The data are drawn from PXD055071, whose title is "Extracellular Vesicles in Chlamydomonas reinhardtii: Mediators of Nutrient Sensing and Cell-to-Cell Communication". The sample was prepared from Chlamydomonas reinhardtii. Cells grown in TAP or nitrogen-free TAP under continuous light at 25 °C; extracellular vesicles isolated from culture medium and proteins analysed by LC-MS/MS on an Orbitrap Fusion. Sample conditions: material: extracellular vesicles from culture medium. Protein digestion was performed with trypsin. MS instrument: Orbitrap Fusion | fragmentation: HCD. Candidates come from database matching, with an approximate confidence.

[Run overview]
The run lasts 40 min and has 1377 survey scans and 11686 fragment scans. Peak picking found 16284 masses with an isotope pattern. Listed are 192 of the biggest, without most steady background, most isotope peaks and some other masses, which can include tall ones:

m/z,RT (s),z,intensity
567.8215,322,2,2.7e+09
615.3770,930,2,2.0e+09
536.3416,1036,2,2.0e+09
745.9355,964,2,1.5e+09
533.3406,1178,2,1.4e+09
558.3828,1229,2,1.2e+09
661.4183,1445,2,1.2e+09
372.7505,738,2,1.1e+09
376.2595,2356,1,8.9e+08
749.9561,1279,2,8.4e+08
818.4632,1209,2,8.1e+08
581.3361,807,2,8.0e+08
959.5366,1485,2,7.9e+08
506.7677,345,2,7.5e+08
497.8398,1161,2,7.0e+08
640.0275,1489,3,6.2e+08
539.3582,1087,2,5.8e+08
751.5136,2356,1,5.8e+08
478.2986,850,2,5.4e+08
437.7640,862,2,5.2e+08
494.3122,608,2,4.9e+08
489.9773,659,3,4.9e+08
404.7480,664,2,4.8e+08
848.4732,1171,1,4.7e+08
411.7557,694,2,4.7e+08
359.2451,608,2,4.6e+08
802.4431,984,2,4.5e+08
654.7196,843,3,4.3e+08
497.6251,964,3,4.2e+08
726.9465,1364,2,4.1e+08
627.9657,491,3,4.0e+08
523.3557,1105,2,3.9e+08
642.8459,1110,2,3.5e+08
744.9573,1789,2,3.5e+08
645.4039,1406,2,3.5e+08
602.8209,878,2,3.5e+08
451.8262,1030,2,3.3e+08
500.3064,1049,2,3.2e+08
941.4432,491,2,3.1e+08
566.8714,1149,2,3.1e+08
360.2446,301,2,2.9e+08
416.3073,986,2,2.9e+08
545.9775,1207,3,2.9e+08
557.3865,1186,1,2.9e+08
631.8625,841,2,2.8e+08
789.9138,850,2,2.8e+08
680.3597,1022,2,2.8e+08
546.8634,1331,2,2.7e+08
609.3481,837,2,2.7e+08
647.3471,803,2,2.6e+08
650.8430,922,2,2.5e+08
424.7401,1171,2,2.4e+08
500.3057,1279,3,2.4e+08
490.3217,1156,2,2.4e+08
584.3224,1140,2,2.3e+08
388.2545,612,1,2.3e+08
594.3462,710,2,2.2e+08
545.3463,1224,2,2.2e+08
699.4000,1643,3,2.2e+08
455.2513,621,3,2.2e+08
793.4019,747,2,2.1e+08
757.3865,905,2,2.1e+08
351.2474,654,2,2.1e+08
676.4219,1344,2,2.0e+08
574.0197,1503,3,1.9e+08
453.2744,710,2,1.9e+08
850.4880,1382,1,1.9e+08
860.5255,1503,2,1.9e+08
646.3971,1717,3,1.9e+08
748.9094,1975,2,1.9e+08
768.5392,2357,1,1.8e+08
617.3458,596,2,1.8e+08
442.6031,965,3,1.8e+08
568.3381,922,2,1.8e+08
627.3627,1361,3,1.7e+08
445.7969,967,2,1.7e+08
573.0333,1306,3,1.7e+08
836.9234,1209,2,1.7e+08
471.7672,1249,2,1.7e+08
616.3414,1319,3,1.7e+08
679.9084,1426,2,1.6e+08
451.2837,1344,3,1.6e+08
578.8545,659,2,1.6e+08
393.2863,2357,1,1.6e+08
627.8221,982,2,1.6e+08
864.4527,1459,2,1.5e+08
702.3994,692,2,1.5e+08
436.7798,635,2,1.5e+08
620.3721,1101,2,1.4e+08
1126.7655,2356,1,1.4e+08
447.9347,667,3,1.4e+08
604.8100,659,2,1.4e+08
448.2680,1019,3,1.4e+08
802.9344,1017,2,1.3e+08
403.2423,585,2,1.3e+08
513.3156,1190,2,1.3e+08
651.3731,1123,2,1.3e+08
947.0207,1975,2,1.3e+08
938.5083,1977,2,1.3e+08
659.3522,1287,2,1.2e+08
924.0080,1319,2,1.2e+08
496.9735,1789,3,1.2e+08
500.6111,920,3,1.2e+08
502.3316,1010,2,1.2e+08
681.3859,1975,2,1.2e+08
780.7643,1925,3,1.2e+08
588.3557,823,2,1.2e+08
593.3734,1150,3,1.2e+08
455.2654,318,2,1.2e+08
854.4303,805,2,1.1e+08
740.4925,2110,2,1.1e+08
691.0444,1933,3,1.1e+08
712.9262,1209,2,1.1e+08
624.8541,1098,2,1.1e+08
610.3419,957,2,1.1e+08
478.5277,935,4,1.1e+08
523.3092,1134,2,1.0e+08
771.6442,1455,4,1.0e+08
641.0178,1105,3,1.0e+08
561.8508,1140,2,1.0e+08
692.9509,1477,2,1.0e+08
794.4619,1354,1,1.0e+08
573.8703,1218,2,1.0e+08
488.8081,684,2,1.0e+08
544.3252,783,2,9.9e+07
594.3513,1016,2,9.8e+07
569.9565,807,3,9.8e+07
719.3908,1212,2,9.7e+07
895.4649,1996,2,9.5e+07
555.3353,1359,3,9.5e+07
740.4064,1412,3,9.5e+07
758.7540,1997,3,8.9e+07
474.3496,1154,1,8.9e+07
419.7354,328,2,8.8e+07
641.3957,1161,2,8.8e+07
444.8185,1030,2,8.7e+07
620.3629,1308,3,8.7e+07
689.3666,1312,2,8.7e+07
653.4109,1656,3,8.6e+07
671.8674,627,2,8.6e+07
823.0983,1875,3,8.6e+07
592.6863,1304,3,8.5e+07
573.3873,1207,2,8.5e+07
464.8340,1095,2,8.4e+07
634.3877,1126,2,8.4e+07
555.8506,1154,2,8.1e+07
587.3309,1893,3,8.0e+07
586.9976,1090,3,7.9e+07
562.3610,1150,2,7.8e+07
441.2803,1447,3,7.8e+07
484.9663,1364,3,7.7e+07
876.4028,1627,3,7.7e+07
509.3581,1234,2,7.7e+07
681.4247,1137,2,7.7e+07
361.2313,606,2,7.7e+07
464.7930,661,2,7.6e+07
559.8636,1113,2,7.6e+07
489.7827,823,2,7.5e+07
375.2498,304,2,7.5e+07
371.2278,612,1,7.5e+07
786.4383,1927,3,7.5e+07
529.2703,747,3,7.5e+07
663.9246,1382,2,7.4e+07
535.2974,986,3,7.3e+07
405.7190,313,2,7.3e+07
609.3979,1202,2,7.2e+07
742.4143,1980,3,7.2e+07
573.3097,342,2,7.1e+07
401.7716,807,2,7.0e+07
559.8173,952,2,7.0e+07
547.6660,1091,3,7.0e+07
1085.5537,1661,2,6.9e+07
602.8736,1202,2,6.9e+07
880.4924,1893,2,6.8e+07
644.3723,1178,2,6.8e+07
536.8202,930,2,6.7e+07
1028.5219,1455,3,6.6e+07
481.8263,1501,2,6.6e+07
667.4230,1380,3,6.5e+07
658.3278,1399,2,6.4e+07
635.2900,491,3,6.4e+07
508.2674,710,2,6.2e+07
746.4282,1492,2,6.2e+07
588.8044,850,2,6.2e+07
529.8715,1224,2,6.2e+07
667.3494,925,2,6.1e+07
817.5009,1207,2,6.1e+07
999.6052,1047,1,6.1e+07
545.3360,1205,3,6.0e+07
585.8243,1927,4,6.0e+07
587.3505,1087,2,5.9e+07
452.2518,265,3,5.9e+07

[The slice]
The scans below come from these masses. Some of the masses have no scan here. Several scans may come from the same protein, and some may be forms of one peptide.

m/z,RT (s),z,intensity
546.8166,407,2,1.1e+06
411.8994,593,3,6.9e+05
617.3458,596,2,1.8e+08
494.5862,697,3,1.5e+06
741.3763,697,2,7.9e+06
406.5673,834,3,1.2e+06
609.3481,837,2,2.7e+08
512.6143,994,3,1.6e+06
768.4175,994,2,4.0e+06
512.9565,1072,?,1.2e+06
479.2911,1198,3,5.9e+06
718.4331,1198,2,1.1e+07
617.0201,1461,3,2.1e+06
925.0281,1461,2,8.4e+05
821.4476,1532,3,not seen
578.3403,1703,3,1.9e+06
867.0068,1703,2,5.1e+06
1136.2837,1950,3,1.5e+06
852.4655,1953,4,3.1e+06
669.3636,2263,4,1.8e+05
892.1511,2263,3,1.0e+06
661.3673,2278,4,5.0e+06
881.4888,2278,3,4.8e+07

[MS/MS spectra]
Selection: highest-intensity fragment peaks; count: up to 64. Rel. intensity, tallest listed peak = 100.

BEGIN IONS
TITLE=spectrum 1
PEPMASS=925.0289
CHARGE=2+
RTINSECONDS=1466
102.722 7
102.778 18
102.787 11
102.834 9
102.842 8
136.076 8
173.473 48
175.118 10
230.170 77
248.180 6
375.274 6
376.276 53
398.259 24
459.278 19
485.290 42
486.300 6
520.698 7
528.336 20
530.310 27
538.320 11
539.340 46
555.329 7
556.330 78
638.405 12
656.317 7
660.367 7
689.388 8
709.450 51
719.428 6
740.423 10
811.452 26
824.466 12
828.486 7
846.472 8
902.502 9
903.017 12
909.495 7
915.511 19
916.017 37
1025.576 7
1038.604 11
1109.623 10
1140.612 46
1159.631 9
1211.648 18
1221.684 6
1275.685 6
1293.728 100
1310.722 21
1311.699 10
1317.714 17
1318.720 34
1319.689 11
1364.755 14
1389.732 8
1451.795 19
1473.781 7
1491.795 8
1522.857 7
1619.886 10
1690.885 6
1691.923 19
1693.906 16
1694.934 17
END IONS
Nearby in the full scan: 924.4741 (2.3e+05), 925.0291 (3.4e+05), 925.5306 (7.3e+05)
Proposed sequence: (+229.16)-PASAPSAITDAVYK(+229.16)
Match confidence: 99%
Next best: none found
From: Tyrosine-protein kinase ephrin type A/B receptor-like domain-containing protein (CHLRE_16g650600v5, A8J9H7)
Fragment ions: 376.276 is y1, 539.340 is y2, 638.405 is y3, 709.450 is y4, 824.466 is y5, 1038.604 is y7, 1109.623 is y8, 555.329 is y8 2+, 1293.728 is y10, 1364.755 is y11, 1451.795 is y12, 1522.857 is y13, 398.259 is b2, 485.290 is b3, 556.330 is b4, 740.423 is b6, 811.452 is b7, 1025.576 is b9, 1140.612 is b10, 1211.648 is b11, 1310.722 is b12, 1473.781 is b13, 538.320 is b4-H2O, 528.336 is a4, 916.017 is parent-H2O 2+, 136.076 is immonium Y, 230.170 is tag ion

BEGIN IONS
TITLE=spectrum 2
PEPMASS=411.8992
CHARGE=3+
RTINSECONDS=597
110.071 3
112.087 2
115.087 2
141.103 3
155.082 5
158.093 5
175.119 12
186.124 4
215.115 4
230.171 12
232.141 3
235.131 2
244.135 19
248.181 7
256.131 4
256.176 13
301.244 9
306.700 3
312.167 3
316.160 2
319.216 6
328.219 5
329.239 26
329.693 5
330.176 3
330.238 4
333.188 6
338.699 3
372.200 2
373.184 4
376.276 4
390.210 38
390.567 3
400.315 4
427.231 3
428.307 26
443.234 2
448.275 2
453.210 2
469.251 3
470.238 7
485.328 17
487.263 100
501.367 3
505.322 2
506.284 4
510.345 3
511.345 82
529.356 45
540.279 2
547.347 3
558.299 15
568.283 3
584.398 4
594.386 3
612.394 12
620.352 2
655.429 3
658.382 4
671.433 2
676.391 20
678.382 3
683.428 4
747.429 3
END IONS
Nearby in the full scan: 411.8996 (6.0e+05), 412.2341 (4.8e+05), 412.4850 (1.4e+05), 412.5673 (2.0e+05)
Proposed sequence: (+229.16)-VVTM(+15.99)APGTGR
Match confidence: 99%
Next best: none found
From: Tyrosine-protein kinase ephrin type A/B receptor-like domain-containing protein (CHLRE_16g650600v5, A8J9H7)
Fragment ions: 175.119 is y1, 232.141 is y2, 333.188 is y3, 390.210 is y4, 487.263 is y5, 244.135 is y5 2+, 558.299 is y6, 329.239 is b1, 428.307 is b2, 529.356 is b3, 676.391 is b4, 747.429 is b5, 158.093 is y1-NH3, 215.115 is y2-NH3, 316.160 is y3-NH3, 372.200 is y4-H2O, 373.184 is y4-NH3, 469.251 is y5-H2O, 470.238 is y5-NH3, 235.131 is y5-H2O 2+, 511.345 is b3-H2O, 612.394 is b4-CH4SO, 658.382 is b4-H2O, 683.428 is b5-CH4SO, 301.244 is a1, 400.315 is a2, 390.567 is parent-CH4SO 3+, 155.082 is int. PG, 256.131 is int. PGT, 112.087 is immonium R-NH3, 230.171 is tag ion

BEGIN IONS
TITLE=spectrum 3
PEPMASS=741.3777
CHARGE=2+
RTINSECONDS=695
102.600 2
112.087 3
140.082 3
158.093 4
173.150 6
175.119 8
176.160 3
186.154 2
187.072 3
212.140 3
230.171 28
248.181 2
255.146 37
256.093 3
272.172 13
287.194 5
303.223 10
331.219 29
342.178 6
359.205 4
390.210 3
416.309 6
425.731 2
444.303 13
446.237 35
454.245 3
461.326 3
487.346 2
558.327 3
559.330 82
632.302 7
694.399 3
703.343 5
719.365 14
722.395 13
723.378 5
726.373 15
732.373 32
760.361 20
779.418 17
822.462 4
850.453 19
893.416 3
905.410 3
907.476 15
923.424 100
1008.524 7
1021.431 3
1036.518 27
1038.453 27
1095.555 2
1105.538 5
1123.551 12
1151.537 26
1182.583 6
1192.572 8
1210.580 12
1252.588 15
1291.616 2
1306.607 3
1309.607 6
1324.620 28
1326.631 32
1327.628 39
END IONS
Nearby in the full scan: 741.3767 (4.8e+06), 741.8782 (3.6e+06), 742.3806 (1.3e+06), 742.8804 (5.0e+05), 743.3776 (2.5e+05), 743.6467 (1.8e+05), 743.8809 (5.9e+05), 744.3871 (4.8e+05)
Proposed sequence: (+229.16)-TIDYGAGESSPR
Match confidence: 99%
Next best: none found
From: Tyrosine-protein kinase ephrin type A/B receptor-like domain-containing protein (CHLRE_16g650600v5, A8J9H7)
Fragment ions: 175.119 is y1, 272.172 is y2, 359.205 is y3, 446.237 is y4, 632.302 is y6, 703.343 is y7, 760.361 is y8, 923.424 is y9, 1038.453 is y10, 1151.537 is y11, 331.219 is b1, 444.303 is b2, 559.330 is b3, 722.395 is b4, 779.418 is b5, 850.453 is b6, 907.476 is b7, 1036.518 is b8, 1123.551 is b9, 1210.580 is b10, 158.093 is y1-NH3, 255.146 is y2-NH3, 342.178 is y3-NH3, 905.410 is y9-H2O, 1021.431 is y10-NH3, 1105.538 is b9-H2O, 1192.572 is b10-H2O, 303.223 is a1, 416.309 is a2, 694.399 is a4, 822.462 is a6, 1008.524 is a8, 1095.555 is a9, 1182.583 is a10, 732.373 is parent-H2O 2+, 187.072 is int. GE, 112.087 is immonium R-NH3, 230.171 is tag ion

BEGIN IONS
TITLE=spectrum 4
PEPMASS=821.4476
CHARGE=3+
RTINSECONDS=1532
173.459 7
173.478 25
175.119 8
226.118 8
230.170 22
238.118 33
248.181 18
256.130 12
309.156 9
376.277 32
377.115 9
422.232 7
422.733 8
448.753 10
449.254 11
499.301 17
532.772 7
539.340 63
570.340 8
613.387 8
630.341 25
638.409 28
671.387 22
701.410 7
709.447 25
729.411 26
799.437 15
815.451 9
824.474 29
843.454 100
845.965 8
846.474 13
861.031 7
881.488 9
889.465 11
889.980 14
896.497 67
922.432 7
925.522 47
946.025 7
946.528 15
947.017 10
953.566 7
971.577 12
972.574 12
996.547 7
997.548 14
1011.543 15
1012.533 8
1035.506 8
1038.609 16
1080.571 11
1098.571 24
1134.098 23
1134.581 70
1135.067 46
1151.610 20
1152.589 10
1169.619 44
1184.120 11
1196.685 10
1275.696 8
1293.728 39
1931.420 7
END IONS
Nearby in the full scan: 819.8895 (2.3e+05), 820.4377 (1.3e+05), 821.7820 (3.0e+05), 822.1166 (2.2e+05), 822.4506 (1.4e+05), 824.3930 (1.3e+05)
Compared with scan 1, this peptide measures about 613.28 Da heavier. The peaks in common include that scan's y1, y2, y3, y4, y5, y7 and y10. Shifted by that mass: scan 1's b2 to 1011.543 (b8 here), b3 to 1098.571 (b9 here), b4 to 1169.619 (b10 here).
Proposed sequence: (+229.16)-TGQNVNPASAPSAITDAVYK(+229.16)
Match confidence: 99%
Next best: none found
From: Tyrosine-protein kinase ephrin type A/B receptor-like domain-containing protein (CHLRE_16g650600v5, A8J9H7)
Fragment ions: 376.277 is y1, 539.340 is y2, 638.409 is y3, 709.447 is y4, 824.474 is y5, 925.522 is y6, 1038.609 is y7, 1196.685 is y9, 1293.728 is y10, 630.341 is b4, 729.411 is b5, 843.454 is b6, 1011.543 is b8, 1098.571 is b9, 1169.619 is b10, 1080.571 is b9-H2O, 1151.610 is b10-H2O, 1152.589 is b10-NH3, 815.451 is parent-H2O 3+, 238.118 is int. PAS-H2O, 256.130 is int. PAS, 230.170 is tag ion

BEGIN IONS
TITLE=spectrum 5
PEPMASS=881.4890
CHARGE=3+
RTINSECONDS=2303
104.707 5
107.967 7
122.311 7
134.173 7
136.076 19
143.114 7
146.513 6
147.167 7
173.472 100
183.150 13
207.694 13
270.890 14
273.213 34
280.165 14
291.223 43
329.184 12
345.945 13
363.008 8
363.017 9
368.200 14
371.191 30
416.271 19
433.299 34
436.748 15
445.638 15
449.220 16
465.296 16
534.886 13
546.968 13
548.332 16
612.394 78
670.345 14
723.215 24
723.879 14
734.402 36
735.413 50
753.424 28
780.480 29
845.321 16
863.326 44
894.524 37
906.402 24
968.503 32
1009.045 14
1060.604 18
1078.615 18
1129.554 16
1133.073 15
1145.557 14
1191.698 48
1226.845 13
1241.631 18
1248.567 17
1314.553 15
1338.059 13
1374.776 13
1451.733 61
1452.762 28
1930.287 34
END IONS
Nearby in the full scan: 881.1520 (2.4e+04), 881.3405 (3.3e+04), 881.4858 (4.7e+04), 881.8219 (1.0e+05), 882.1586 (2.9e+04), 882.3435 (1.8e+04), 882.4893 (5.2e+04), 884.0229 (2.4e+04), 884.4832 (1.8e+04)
Proposed sequence: (+229.16)-SVPVPAGGPSLPILC(+57.02)SFWDGK(+229.16)
Match confidence: 99%
Next best: none found
From: Tyrosine-protein kinase ephrin type A/B receptor-like domain-containing protein (CHLRE_16g650600v5, A8J9H7)
Fragment ions: 433.299 is y2, 548.332 is y3, 734.402 is y4, 968.503 is y6, 1241.631 is y8, 1451.733 is y10, 416.271 is b2, 612.394 is b4, 780.480 is b6, 894.524 is b8, 1078.615 is b10, 1191.698 is b11, 1060.604 is b10-H2O

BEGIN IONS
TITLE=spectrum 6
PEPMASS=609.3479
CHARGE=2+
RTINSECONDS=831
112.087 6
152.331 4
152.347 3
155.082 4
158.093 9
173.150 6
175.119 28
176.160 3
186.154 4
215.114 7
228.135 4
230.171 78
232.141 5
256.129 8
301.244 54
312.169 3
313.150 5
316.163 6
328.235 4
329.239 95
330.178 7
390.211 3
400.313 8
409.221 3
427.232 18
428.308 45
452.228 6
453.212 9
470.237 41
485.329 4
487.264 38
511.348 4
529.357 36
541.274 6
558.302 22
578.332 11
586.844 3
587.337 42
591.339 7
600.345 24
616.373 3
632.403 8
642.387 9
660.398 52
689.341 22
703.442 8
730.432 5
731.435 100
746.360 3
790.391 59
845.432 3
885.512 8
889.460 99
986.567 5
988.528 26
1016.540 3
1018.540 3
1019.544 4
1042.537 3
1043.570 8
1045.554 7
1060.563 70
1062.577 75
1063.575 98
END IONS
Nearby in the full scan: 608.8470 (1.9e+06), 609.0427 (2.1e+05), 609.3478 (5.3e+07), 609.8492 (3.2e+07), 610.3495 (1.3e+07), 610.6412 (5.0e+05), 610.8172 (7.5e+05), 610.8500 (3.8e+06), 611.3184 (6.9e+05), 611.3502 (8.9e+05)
Compared with scan 2, the neutral mass is about 15.99 Da lighter. Shared peaks include that scan's b1, b2, b3, y1, y2, y4, y5 and y6. Shifted by that mass: that scan's b4 to 660.398, b5 to 731.435.
Proposed sequence: (+229.16)-VVTMAPGTGR
Match confidence: 99%
Next best: none found
From: Tyrosine-protein kinase ephrin type A/B receptor-like domain-containing protein (CHLRE_16g650600v5, A8J9H7)
Fragment ions: 175.119 is y1, 232.141 is y2, 390.211 is y4, 487.264 is y5, 558.302 is y6, 689.341 is y7, 790.391 is y8, 889.460 is y9, 329.239 is b1, 428.308 is b2, 529.357 is b3, 660.398 is b4, 731.435 is b5, 885.512 is b7, 986.567 is b8, 1043.570 is b9, 158.093 is y1-NH3, 215.114 is y2-NH3, 316.163 is y3-NH3, 470.237 is y5-NH3, 541.274 is y6-NH3, 511.348 is b3-H2O, 642.387 is b4-H2O, 301.244 is a1, 400.313 is a2, 632.403 is a4, 703.442 is a5, 600.345 is parent-H2O 2+, 155.082 is int. PG, 256.129 is int. PGT, 313.150 is int. PGTG, 112.087 is immonium R-NH3, 230.171 is tag ion

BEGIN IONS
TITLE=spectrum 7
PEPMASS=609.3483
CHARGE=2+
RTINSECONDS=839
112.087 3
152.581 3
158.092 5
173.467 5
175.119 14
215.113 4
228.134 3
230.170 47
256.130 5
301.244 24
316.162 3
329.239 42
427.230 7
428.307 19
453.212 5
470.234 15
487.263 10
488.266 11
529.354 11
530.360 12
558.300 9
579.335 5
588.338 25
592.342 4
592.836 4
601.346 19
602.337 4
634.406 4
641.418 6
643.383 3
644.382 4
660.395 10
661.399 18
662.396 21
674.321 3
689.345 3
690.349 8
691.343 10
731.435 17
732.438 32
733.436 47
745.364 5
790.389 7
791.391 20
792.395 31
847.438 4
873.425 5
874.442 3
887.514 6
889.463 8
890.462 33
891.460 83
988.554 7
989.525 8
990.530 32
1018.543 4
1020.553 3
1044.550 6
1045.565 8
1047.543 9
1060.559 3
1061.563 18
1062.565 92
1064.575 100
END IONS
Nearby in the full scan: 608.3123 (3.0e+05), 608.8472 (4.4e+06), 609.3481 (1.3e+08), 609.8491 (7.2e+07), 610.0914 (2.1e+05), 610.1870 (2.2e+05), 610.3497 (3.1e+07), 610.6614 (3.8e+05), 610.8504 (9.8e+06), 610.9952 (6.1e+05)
Same precursor as scan 6 and at about the same time. Shared peaks include that scan's b4, b5, y1, y5, y6, y7, y8 and y9.
Proposed sequence: (+229.16)-VVTMAPGTGR
Match confidence: 99%
Next best: none found
From: Tyrosine-protein kinase ephrin type A/B receptor-like domain-containing protein (CHLRE_16g650600v5, A8J9H7)
Fragment ions: 175.119 is y1, 487.263 is y5, 558.300 is y6, 689.345 is y7, 790.389 is y8, 889.463 is y9, 329.239 is b1, 428.307 is b2, 529.354 is b3, 660.395 is b4, 731.435 is b5, 158.092 is y1-NH3, 215.113 is y2-NH3, 316.162 is y3-NH3, 470.234 is y5-NH3, 301.244 is a1, 256.130 is int. PGT, 112.087 is immonium R-NH3, 230.170 is tag ion

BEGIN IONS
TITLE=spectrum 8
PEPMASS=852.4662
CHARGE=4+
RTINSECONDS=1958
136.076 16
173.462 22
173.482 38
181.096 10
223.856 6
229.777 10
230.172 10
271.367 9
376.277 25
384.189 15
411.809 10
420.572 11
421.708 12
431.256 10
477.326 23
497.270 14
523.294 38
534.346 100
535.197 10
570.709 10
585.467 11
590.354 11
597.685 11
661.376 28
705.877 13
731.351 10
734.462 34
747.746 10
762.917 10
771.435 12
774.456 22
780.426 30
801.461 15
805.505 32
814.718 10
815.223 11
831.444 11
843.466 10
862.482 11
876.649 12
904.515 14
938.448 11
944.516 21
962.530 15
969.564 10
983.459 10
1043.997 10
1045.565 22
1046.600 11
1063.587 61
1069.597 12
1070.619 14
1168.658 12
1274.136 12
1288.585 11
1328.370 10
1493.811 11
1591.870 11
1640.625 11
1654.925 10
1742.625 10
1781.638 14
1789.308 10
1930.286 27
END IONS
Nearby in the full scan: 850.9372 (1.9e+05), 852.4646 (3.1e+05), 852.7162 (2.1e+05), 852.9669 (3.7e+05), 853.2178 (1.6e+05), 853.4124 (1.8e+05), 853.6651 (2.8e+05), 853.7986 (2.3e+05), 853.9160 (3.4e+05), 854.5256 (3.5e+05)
Proposed sequence: (+229.16)-TTTGALSTTPTANLVSAGTYTVTYASIGTK(+229.16)
Match confidence: 90%
Next best: none found
From: Tyrosine-protein kinase ephrin type A/B receptor-like domain-containing protein (CHLRE_16g650600v5, A8J9H7)
Fragment ions: 376.277 is y1, 477.326 is y2, 534.346 is y3, 734.462 is y5, 805.505 is y6, 1069.597 is y8, 1168.658 is y9, 831.444 is y14 2+, 661.376 is b5, 774.456 is b6, 962.530 is b8, 1063.587 is b9, 843.466 is b7-H2O, 944.516 is b8-H2O, 1045.565 is b9-H2O, 384.189 is int. PTAN, 497.270 is int. PTANL, 136.076 is immonium Y, 230.172 is tag ion

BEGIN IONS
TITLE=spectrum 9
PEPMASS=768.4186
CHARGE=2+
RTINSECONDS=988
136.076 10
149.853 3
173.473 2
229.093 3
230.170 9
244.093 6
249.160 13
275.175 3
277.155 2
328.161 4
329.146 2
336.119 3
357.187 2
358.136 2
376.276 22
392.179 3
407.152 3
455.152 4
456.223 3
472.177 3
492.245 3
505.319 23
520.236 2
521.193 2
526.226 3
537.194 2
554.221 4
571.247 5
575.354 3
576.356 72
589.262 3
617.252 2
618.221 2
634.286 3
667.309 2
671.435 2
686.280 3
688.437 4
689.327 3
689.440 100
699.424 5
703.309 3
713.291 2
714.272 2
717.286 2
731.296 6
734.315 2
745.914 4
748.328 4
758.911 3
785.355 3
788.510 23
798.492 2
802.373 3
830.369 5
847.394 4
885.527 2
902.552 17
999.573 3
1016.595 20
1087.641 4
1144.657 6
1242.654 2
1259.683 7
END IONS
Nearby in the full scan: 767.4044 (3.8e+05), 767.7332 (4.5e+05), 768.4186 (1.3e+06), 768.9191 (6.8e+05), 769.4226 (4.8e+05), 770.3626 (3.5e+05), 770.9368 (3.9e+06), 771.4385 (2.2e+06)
Proposed sequence: LYDGANNVIAEK(+229.16)
Match confidence: 99%
Next best: none found
From: Tyrosine-protein kinase ephrin type A/B receptor-like domain-containing protein (CHLRE_16g650600v5, A8J9H7)
Fragment ions: 376.276 is y1, 505.319 is y2, 576.356 is y3, 689.440 is y4, 788.510 is y5, 902.552 is y6, 1016.595 is y7, 1087.641 is y8, 1144.657 is y9, 1259.683 is y10, 277.155 is b2, 392.179 is b3, 520.236 is b5, 634.286 is b6, 748.328 is b7, 847.394 is b8, 671.435 is y4-H2O, 885.527 is y6-NH3, 999.573 is y7-NH3, 1242.654 is y10-NH3, 617.252 is b6-NH3, 731.296 is b7-NH3, 830.369 is b8-NH3, 249.160 is a2, 492.245 is a5, 229.093 is int. NN, 244.093 is int. DGA, 328.161 is int. NNV, 336.119 is int. YDG, 358.136 is int. DGAN, 136.076 is immonium Y, 230.170 is tag ion

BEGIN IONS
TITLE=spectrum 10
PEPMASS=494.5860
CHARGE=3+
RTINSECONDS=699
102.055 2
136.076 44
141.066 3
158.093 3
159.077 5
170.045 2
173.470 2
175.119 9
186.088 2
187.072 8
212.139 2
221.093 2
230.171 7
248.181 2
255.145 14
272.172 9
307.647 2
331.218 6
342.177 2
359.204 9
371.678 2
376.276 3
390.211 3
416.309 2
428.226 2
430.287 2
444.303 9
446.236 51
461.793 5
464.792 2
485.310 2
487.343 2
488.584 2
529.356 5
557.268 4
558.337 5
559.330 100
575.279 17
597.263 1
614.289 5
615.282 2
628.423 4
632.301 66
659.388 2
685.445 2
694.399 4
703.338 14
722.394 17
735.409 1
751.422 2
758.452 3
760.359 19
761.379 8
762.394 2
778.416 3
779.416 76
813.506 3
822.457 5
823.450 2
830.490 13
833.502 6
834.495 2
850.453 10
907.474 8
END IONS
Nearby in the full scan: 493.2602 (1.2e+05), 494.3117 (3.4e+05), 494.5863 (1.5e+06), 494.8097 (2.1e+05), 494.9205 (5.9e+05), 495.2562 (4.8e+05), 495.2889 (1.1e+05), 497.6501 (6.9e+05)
The same neutral mass as scan 3, at another charge and at about the same time. Recurring here: scan 3's b7, y1, y2, y3, y4, y6, y7 and y8.
Proposed sequence: (+229.16)-TIDYGAGESSPR
Match confidence: 99%
Next best: none found
From: Tyrosine-protein kinase ephrin type A/B receptor-like domain-containing protein (CHLRE_16g650600v5, A8J9H7)
Fragment ions: 175.119 is y1, 272.172 is y2, 359.204 is y3, 446.236 is y4, 575.279 is y5, 632.301 is y6, 703.338 is y7, 760.359 is y8, 331.218 is b1, 444.303 is b2, 559.330 is b3, 722.394 is b4, 779.416 is b5, 850.453 is b6, 907.474 is b7, 158.093 is y1-NH3, 255.145 is y2-NH3, 342.177 is y3-NH3, 428.226 is y4-H2O, 557.268 is y5-H2O, 614.289 is y6-H2O, 307.647 is y6-H2O 2+, 371.678 is y8-H2O 2+, 416.309 is a2, 694.399 is a4, 751.422 is a5, 822.457 is a6, 488.584 is parent-H2O 3+, 159.077 is int. GE-CO, 186.088 is int. GAG, 187.072 is int. GE, 221.093 is int. YG, 102.055 is immonium E, 136.076 is immonium Y, 230.171 is tag ion

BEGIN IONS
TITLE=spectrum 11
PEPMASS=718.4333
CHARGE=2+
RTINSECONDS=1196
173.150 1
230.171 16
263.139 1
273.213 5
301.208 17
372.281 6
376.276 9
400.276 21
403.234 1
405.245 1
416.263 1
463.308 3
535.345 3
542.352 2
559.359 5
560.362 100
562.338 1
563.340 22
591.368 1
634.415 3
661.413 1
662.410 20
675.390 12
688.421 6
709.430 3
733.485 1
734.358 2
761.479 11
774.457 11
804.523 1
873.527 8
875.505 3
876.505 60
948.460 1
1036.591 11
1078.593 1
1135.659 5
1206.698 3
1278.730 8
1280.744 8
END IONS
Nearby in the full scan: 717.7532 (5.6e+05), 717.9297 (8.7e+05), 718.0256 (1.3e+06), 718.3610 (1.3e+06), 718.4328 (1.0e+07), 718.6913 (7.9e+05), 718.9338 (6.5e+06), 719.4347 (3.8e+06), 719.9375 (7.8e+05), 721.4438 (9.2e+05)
Proposed sequence: (+229.16)-AVYVVDPSK(+229.16)
Match confidence: 99%
Next best: none found
From: Tyrosine-protein kinase ephrin type A/B receptor-like domain-containing protein (CHLRE_16g650600v5, A8J9H7)
Fragment ions: 376.276 is y1, 463.308 is y2, 560.362 is y3, 675.390 is y4, 774.457 is y5, 873.527 is y6, 1036.591 is y7, 1135.659 is y8, 301.208 is b1, 400.276 is b2, 563.340 is b3, 662.410 is b4, 761.479 is b5, 876.505 is b6, 542.352 is y3-H2O, 273.213 is a1, 372.281 is a2, 535.345 is a3, 634.415 is a4, 733.485 is a5, 709.430 is parent-H2O 2+, 263.139 is int. VY, 230.171 is tag ion

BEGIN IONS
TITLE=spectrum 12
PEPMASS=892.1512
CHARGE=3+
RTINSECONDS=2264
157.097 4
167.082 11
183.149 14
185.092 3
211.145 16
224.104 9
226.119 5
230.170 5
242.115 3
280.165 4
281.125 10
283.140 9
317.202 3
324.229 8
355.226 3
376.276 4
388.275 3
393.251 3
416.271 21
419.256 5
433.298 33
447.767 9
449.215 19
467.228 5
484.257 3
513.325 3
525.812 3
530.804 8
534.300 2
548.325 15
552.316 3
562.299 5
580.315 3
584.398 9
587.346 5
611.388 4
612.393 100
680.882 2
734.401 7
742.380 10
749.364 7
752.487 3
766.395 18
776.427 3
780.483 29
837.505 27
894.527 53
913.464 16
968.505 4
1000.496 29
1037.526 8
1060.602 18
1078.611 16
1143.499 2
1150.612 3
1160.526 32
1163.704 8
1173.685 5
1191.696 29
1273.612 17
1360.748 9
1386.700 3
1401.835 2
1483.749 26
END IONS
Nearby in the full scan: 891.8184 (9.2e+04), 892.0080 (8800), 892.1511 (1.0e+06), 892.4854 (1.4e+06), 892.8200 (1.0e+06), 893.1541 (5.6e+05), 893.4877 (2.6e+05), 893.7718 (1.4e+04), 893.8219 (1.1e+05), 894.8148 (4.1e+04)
Compared with scan 5, this peptide measures about 31.99 Da heavier. Recurring here: scan 5's b2, b4, b6, b8, b10, b11, y2 and y3. Shifted by that mass: scan 5's y4 to 766.395, y6 to 1000.496, y8 to 1273.612, y10 to 1483.749.
Proposed sequence: (+229.16)-SVPVPAGGPSLPILC(+57.02)SFW(+31.99)DGK(+229.16)
Match confidence: 90%
Next best: none found
From: Tyrosine-protein kinase ephrin type A/B receptor-like domain-containing protein (CHLRE_16g650600v5, A8J9H7)
Fragment ions: 376.276 is y1, 433.298 is y2, 548.325 is y3, 766.395 is y4, 913.464 is y5, 1000.496 is y6, 1160.526 is y7, 1273.612 is y8, 1386.700 is y9, 1483.749 is y10, 742.380 is y10 2+, 317.202 is b1, 416.271 is b2, 513.325 is b3, 612.393 is b4, 780.483 is b6, 837.505 is b7, 894.527 is b8, 1078.611 is b10, 1191.696 is b11, 1401.835 is b13, 749.364 is y4-NH3, 1143.499 is y7-NH3, 1060.602 is b10-H2O, 1173.685 is b11-H2O, 388.275 is a2, 584.398 is a4, 752.487 is a6, 1163.704 is a11, 157.097 is int. PS-CO, 167.082 is int. PS-H2O, 183.149 is int. LP-CO, 185.092 is int. PS, 211.145 is int. LP, 224.104 is int. GPS-H2O, 226.119 is int. PAG, 242.115 is int. GPS, 283.140 is int. PAGG, 324.229 is int. LPI, 393.251 is int. VPVP, 467.228 is int. PAGGPS, 484.257 is int. PILC(+57.02), 230.170 is tag ion

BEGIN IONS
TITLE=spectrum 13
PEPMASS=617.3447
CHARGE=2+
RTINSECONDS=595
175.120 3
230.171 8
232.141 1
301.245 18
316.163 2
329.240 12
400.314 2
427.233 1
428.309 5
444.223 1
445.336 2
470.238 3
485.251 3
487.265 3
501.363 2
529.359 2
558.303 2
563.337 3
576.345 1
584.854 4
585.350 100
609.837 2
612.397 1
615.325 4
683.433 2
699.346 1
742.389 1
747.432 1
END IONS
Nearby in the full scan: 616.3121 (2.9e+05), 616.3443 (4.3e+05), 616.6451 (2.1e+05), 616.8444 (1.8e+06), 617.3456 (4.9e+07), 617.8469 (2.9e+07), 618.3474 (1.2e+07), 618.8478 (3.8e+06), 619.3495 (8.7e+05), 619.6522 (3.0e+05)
Same neutral mass as scan 2, in a different charge state and at about the same time. Recurring here: that scan's b1, b2, b3, b5, y1, y2, y5 and y6.
Proposed sequence: (+229.16)-VVTM(+15.99)APGTGR
Match confidence: 99%
Next best: none found
From: Tyrosine-protein kinase ephrin type A/B receptor-like domain-containing protein (CHLRE_16g650600v5, A8J9H7)
Fragment ions: 175.120 is y1, 232.141 is y2, 487.265 is y5, 558.303 is y6, 329.240 is b1, 428.309 is b2, 529.359 is b3, 747.432 is b5, 316.163 is y3-NH3, 470.238 is y5-NH3, 742.389 is y8-CH4SO, 444.223 is y9-H2O 2+, 612.397 is b4-CH4SO, 683.433 is b5-CH4SO, 301.245 is a1, 400.314 is a2, 501.363 is a3, 585.350 is parent-CH4SO 2+, 230.171 is tag ion

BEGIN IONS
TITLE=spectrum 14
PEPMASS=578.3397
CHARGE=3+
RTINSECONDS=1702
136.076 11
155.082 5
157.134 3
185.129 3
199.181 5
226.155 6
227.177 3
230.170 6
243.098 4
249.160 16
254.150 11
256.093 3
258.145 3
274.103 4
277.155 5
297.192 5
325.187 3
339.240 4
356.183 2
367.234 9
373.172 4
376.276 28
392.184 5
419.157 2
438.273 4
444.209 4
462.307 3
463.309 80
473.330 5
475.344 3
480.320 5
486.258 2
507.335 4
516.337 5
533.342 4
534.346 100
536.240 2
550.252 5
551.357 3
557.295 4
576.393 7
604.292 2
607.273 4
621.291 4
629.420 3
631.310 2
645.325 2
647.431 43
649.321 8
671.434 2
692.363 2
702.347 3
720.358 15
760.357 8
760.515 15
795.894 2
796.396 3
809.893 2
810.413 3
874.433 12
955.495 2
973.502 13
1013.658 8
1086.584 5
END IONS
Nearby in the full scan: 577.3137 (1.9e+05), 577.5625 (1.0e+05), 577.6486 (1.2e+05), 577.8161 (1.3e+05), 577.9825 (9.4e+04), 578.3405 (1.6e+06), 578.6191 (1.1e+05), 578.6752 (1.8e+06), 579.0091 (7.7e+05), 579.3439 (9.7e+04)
Proposed sequence: LYDSAVAPGVLLASK(+229.16)
Match confidence: 99%
Next best: none found
From: Tyrosine-protein kinase ephrin type A/B receptor-like domain-containing protein (CHLRE_16g650600v5, A8J9H7)
Fragment ions: 376.276 is y1, 463.309 is y2, 534.346 is y3, 647.431 is y4, 760.515 is y5, 1013.658 is y8, 507.335 is y8 2+, 277.155 is b2, 392.184 is b3, 550.252 is b5, 649.321 is b6, 720.358 is b7, 874.433 is b9, 973.502 is b10, 1086.584 is b11, 516.337 is y3-H2O, 629.420 is y4-H2O, 631.310 is b6-H2O, 702.347 is b7-H2O, 955.495 is b10-H2O, 249.160 is a2, 692.363 is a7, 155.082 is int. PG, 157.134 is int. LA-CO, 185.129 is int. LA, 199.181 is int. LL-CO, 227.177 is int. LL, 254.150 is int. PGV, 256.093 is int. DSA-H2O, 258.145 is int. SAV, 274.103 is int. DSA, 325.187 is int. VAPG, 367.234 is int. PGVL, 373.172 is int. DSAV, 480.320 is int. PGVLL, 551.357 is int. PGVLLA, 136.076 is immonium Y, 230.170 is tag ion

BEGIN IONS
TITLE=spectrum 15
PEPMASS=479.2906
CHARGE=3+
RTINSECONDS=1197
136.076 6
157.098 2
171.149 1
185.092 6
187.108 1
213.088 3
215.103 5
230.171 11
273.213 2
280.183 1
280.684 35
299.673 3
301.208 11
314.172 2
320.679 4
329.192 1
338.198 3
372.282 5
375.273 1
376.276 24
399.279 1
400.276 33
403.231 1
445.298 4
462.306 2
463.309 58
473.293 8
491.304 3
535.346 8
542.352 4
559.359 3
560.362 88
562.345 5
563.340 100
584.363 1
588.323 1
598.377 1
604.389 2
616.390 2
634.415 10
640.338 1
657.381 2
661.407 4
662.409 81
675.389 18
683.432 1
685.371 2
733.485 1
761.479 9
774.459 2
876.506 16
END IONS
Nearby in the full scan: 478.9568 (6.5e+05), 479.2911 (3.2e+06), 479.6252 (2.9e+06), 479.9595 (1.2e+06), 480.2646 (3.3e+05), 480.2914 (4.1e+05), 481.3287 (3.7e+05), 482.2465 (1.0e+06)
The same neutral mass as scan 11, at another charge and at about the same time. The peaks in common include scan 11's b4, b5, b6, y1, y2, y3, y4 and y5.
Proposed sequence: (+229.16)-AVYVVDPSK(+229.16)
Match confidence: 99%
Next best: none found
From: Tyrosine-protein kinase ephrin type A/B receptor-like domain-containing protein (CHLRE_16g650600v5, A8J9H7)
Fragment ions: 376.276 is y1, 463.309 is y2, 560.362 is y3, 280.684 is y3 2+, 675.389 is y4, 338.198 is y4 2+, 774.459 is y5, 301.208 is b1, 400.276 is b2, 563.340 is b3, 662.409 is b4, 761.479 is b5, 876.506 is b6, 445.298 is y2-H2O, 542.352 is y3-H2O, 657.381 is y4-H2O, 329.192 is y4-H2O 2+, 273.213 is a1, 372.282 is a2, 535.346 is a3, 634.415 is a4, 733.485 is a5, 157.098 is int. PS-CO, 185.092 is int. PS, 187.108 is int. VD-CO, 213.088 is int. DP, 215.103 is int. VD, 314.172 is int. VVD, 136.076 is immonium Y, 230.171 is tag ion

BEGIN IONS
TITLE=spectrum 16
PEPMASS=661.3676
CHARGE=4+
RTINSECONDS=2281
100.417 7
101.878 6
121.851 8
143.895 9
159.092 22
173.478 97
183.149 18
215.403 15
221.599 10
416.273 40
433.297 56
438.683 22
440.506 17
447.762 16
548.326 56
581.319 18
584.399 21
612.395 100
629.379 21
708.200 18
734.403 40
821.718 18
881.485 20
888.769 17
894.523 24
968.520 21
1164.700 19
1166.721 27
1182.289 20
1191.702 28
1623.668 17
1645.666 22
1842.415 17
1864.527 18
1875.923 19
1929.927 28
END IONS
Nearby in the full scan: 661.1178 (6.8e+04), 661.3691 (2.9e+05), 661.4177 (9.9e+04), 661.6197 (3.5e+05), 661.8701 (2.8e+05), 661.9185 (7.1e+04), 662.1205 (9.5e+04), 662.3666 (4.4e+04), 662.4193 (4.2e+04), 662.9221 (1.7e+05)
Same neutral mass as scan 5, at another charge and at about the same time. The peaks in common include that scan's b2, b4, b8, b11, y2, y3, y4 and y6.
Proposed sequence: (+229.16)-SVPVPAGGPSLPILC(+57.02)SFWDGK(+229.16)
Match confidence: 90%
Next best: none found
From: Tyrosine-protein kinase ephrin type A/B receptor-like domain-containing protein (CHLRE_16g650600v5, A8J9H7)
Fragment ions: 433.297 is y2, 548.326 is y3, 734.403 is y4, 881.485 is y5, 968.520 is y6, 416.273 is b2, 612.395 is b4, 894.523 is b8, 1191.702 is b11, 584.399 is a4, 159.092 is immonium W

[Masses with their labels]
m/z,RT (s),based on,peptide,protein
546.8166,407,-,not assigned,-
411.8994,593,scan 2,(+229.16)-VVTM(+15.99)APGTGR,Tyrosine-protein kinase ephrin type A/B receptor-like domain-containing protein (A8J9H7)
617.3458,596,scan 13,(+229.16)-VVTM(+15.99)APGTGR,Tyrosine-protein kinase ephrin type A/B receptor-like domain-containing protein (A8J9H7)
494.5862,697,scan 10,(+229.16)-TIDYGAGESSPR,Tyrosine-protein kinase ephrin type A/B receptor-like domain-containing protein (A8J9H7)
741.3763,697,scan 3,(+229.16)-TIDYGAGESSPR,Tyrosine-protein kinase ephrin type A/B receptor-like domain-containing protein (A8J9H7)
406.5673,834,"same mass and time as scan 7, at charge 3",(+229.16)-VVTMAPGTGR,Tyrosine-protein kinase ephrin type A/B receptor-like domain-containing protein (A8J9H7)
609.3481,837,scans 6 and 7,(+229.16)-VVTMAPGTGR,Tyrosine-protein kinase ephrin type A/B receptor-like domain-containing protein (A8J9H7)
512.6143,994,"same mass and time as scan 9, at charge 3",LYDGANNVIAEK(+229.16),Tyrosine-protein kinase ephrin type A/B receptor-like domain-containing protein (A8J9H7)
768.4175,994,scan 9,LYDGANNVIAEK(+229.16),Tyrosine-protein kinase ephrin type A/B receptor-like domain-containing protein (A8J9H7)
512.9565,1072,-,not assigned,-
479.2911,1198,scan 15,(+229.16)-AVYVVDPSK(+229.16),Tyrosine-protein kinase ephrin type A/B receptor-like domain-containing protein (A8J9H7)
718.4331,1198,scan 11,(+229.16)-AVYVVDPSK(+229.16),Tyrosine-protein kinase ephrin type A/B receptor-like domain-containing protein (A8J9H7)
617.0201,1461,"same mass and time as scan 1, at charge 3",(+229.16)-PASAPSAITDAVYK(+229.16),Tyrosine-protein kinase ephrin type A/B receptor-like domain-containing protein (A8J9H7)
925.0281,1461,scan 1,(+229.16)-PASAPSAITDAVYK(+229.16),Tyrosine-protein kinase ephrin type A/B receptor-like domain-containing protein (A8J9H7)
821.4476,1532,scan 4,(+229.16)-TGQNVNPASAPSAITDAVYK(+229.16),Tyrosine-protein kinase ephrin type A/B receptor-like domain-containing protein (A8J9H7)
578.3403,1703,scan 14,LYDSAVAPGVLLASK(+229.16),Tyrosine-protein kinase ephrin type A/B receptor-like domain-containing protein (A8J9H7)
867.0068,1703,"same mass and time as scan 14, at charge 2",LYDSAVAPGVLLASK(+229.16),Tyrosine-protein kinase ephrin type A/B receptor-like domain-containing protein (A8J9H7)
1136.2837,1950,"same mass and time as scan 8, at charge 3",(+229.16)-TTTGALSTTPTANLVSAGTYTVTYASIGTK(+229.16),Tyrosine-protein kinase ephrin type A/B receptor-like domain-containing protein (A8J9H7)
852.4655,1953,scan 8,(+229.16)-TTTGALSTTPTANLVSAGTYTVTYASIGTK(+229.16),Tyrosine-protein kinase ephrin type A/B receptor-like domain-containing protein (A8J9H7)
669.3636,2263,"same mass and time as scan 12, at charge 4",(+229.16)-SVPVPAGGPSLPILC(+57.02)SFW(+31.99)DGK(+229.16),Tyrosine-protein kinase ephrin type A/B receptor-like domain-containing protein (A8J9H7)
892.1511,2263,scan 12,(+229.16)-SVPVPAGGPSLPILC(+57.02)SFW(+31.99)DGK(+229.16),Tyrosine-protein kinase ephrin type A/B receptor-like domain-containing protein (A8J9H7)
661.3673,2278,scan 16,(+229.16)-SVPVPAGGPSLPILC(+57.02)SFWDGK(+229.16),Tyrosine-protein kinase ephrin type A/B receptor-like domain-containing protein (A8J9H7)
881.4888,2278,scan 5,(+229.16)-SVPVPAGGPSLPILC(+57.02)SFWDGK(+229.16),Tyrosine-protein kinase ephrin type A/B receptor-like domain-containing protein (A8J9H7)

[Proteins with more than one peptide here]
- Scans 1, 2, 3, 4, 5, 6, 7, 8, 9, 10, 11, 12, 13, 14, 15 and 16: 9 peptides of Tyrosine-protein kinase ephrin type A/B receptor-like domain-containing protein (CHLRE_16g650600v5, A8J9H7). These scans cover residues 96-125, 131-145, 260-268, 363-374, 421-432, 646-666, 1056-1075 and 1098-1107 of its 1987 residues.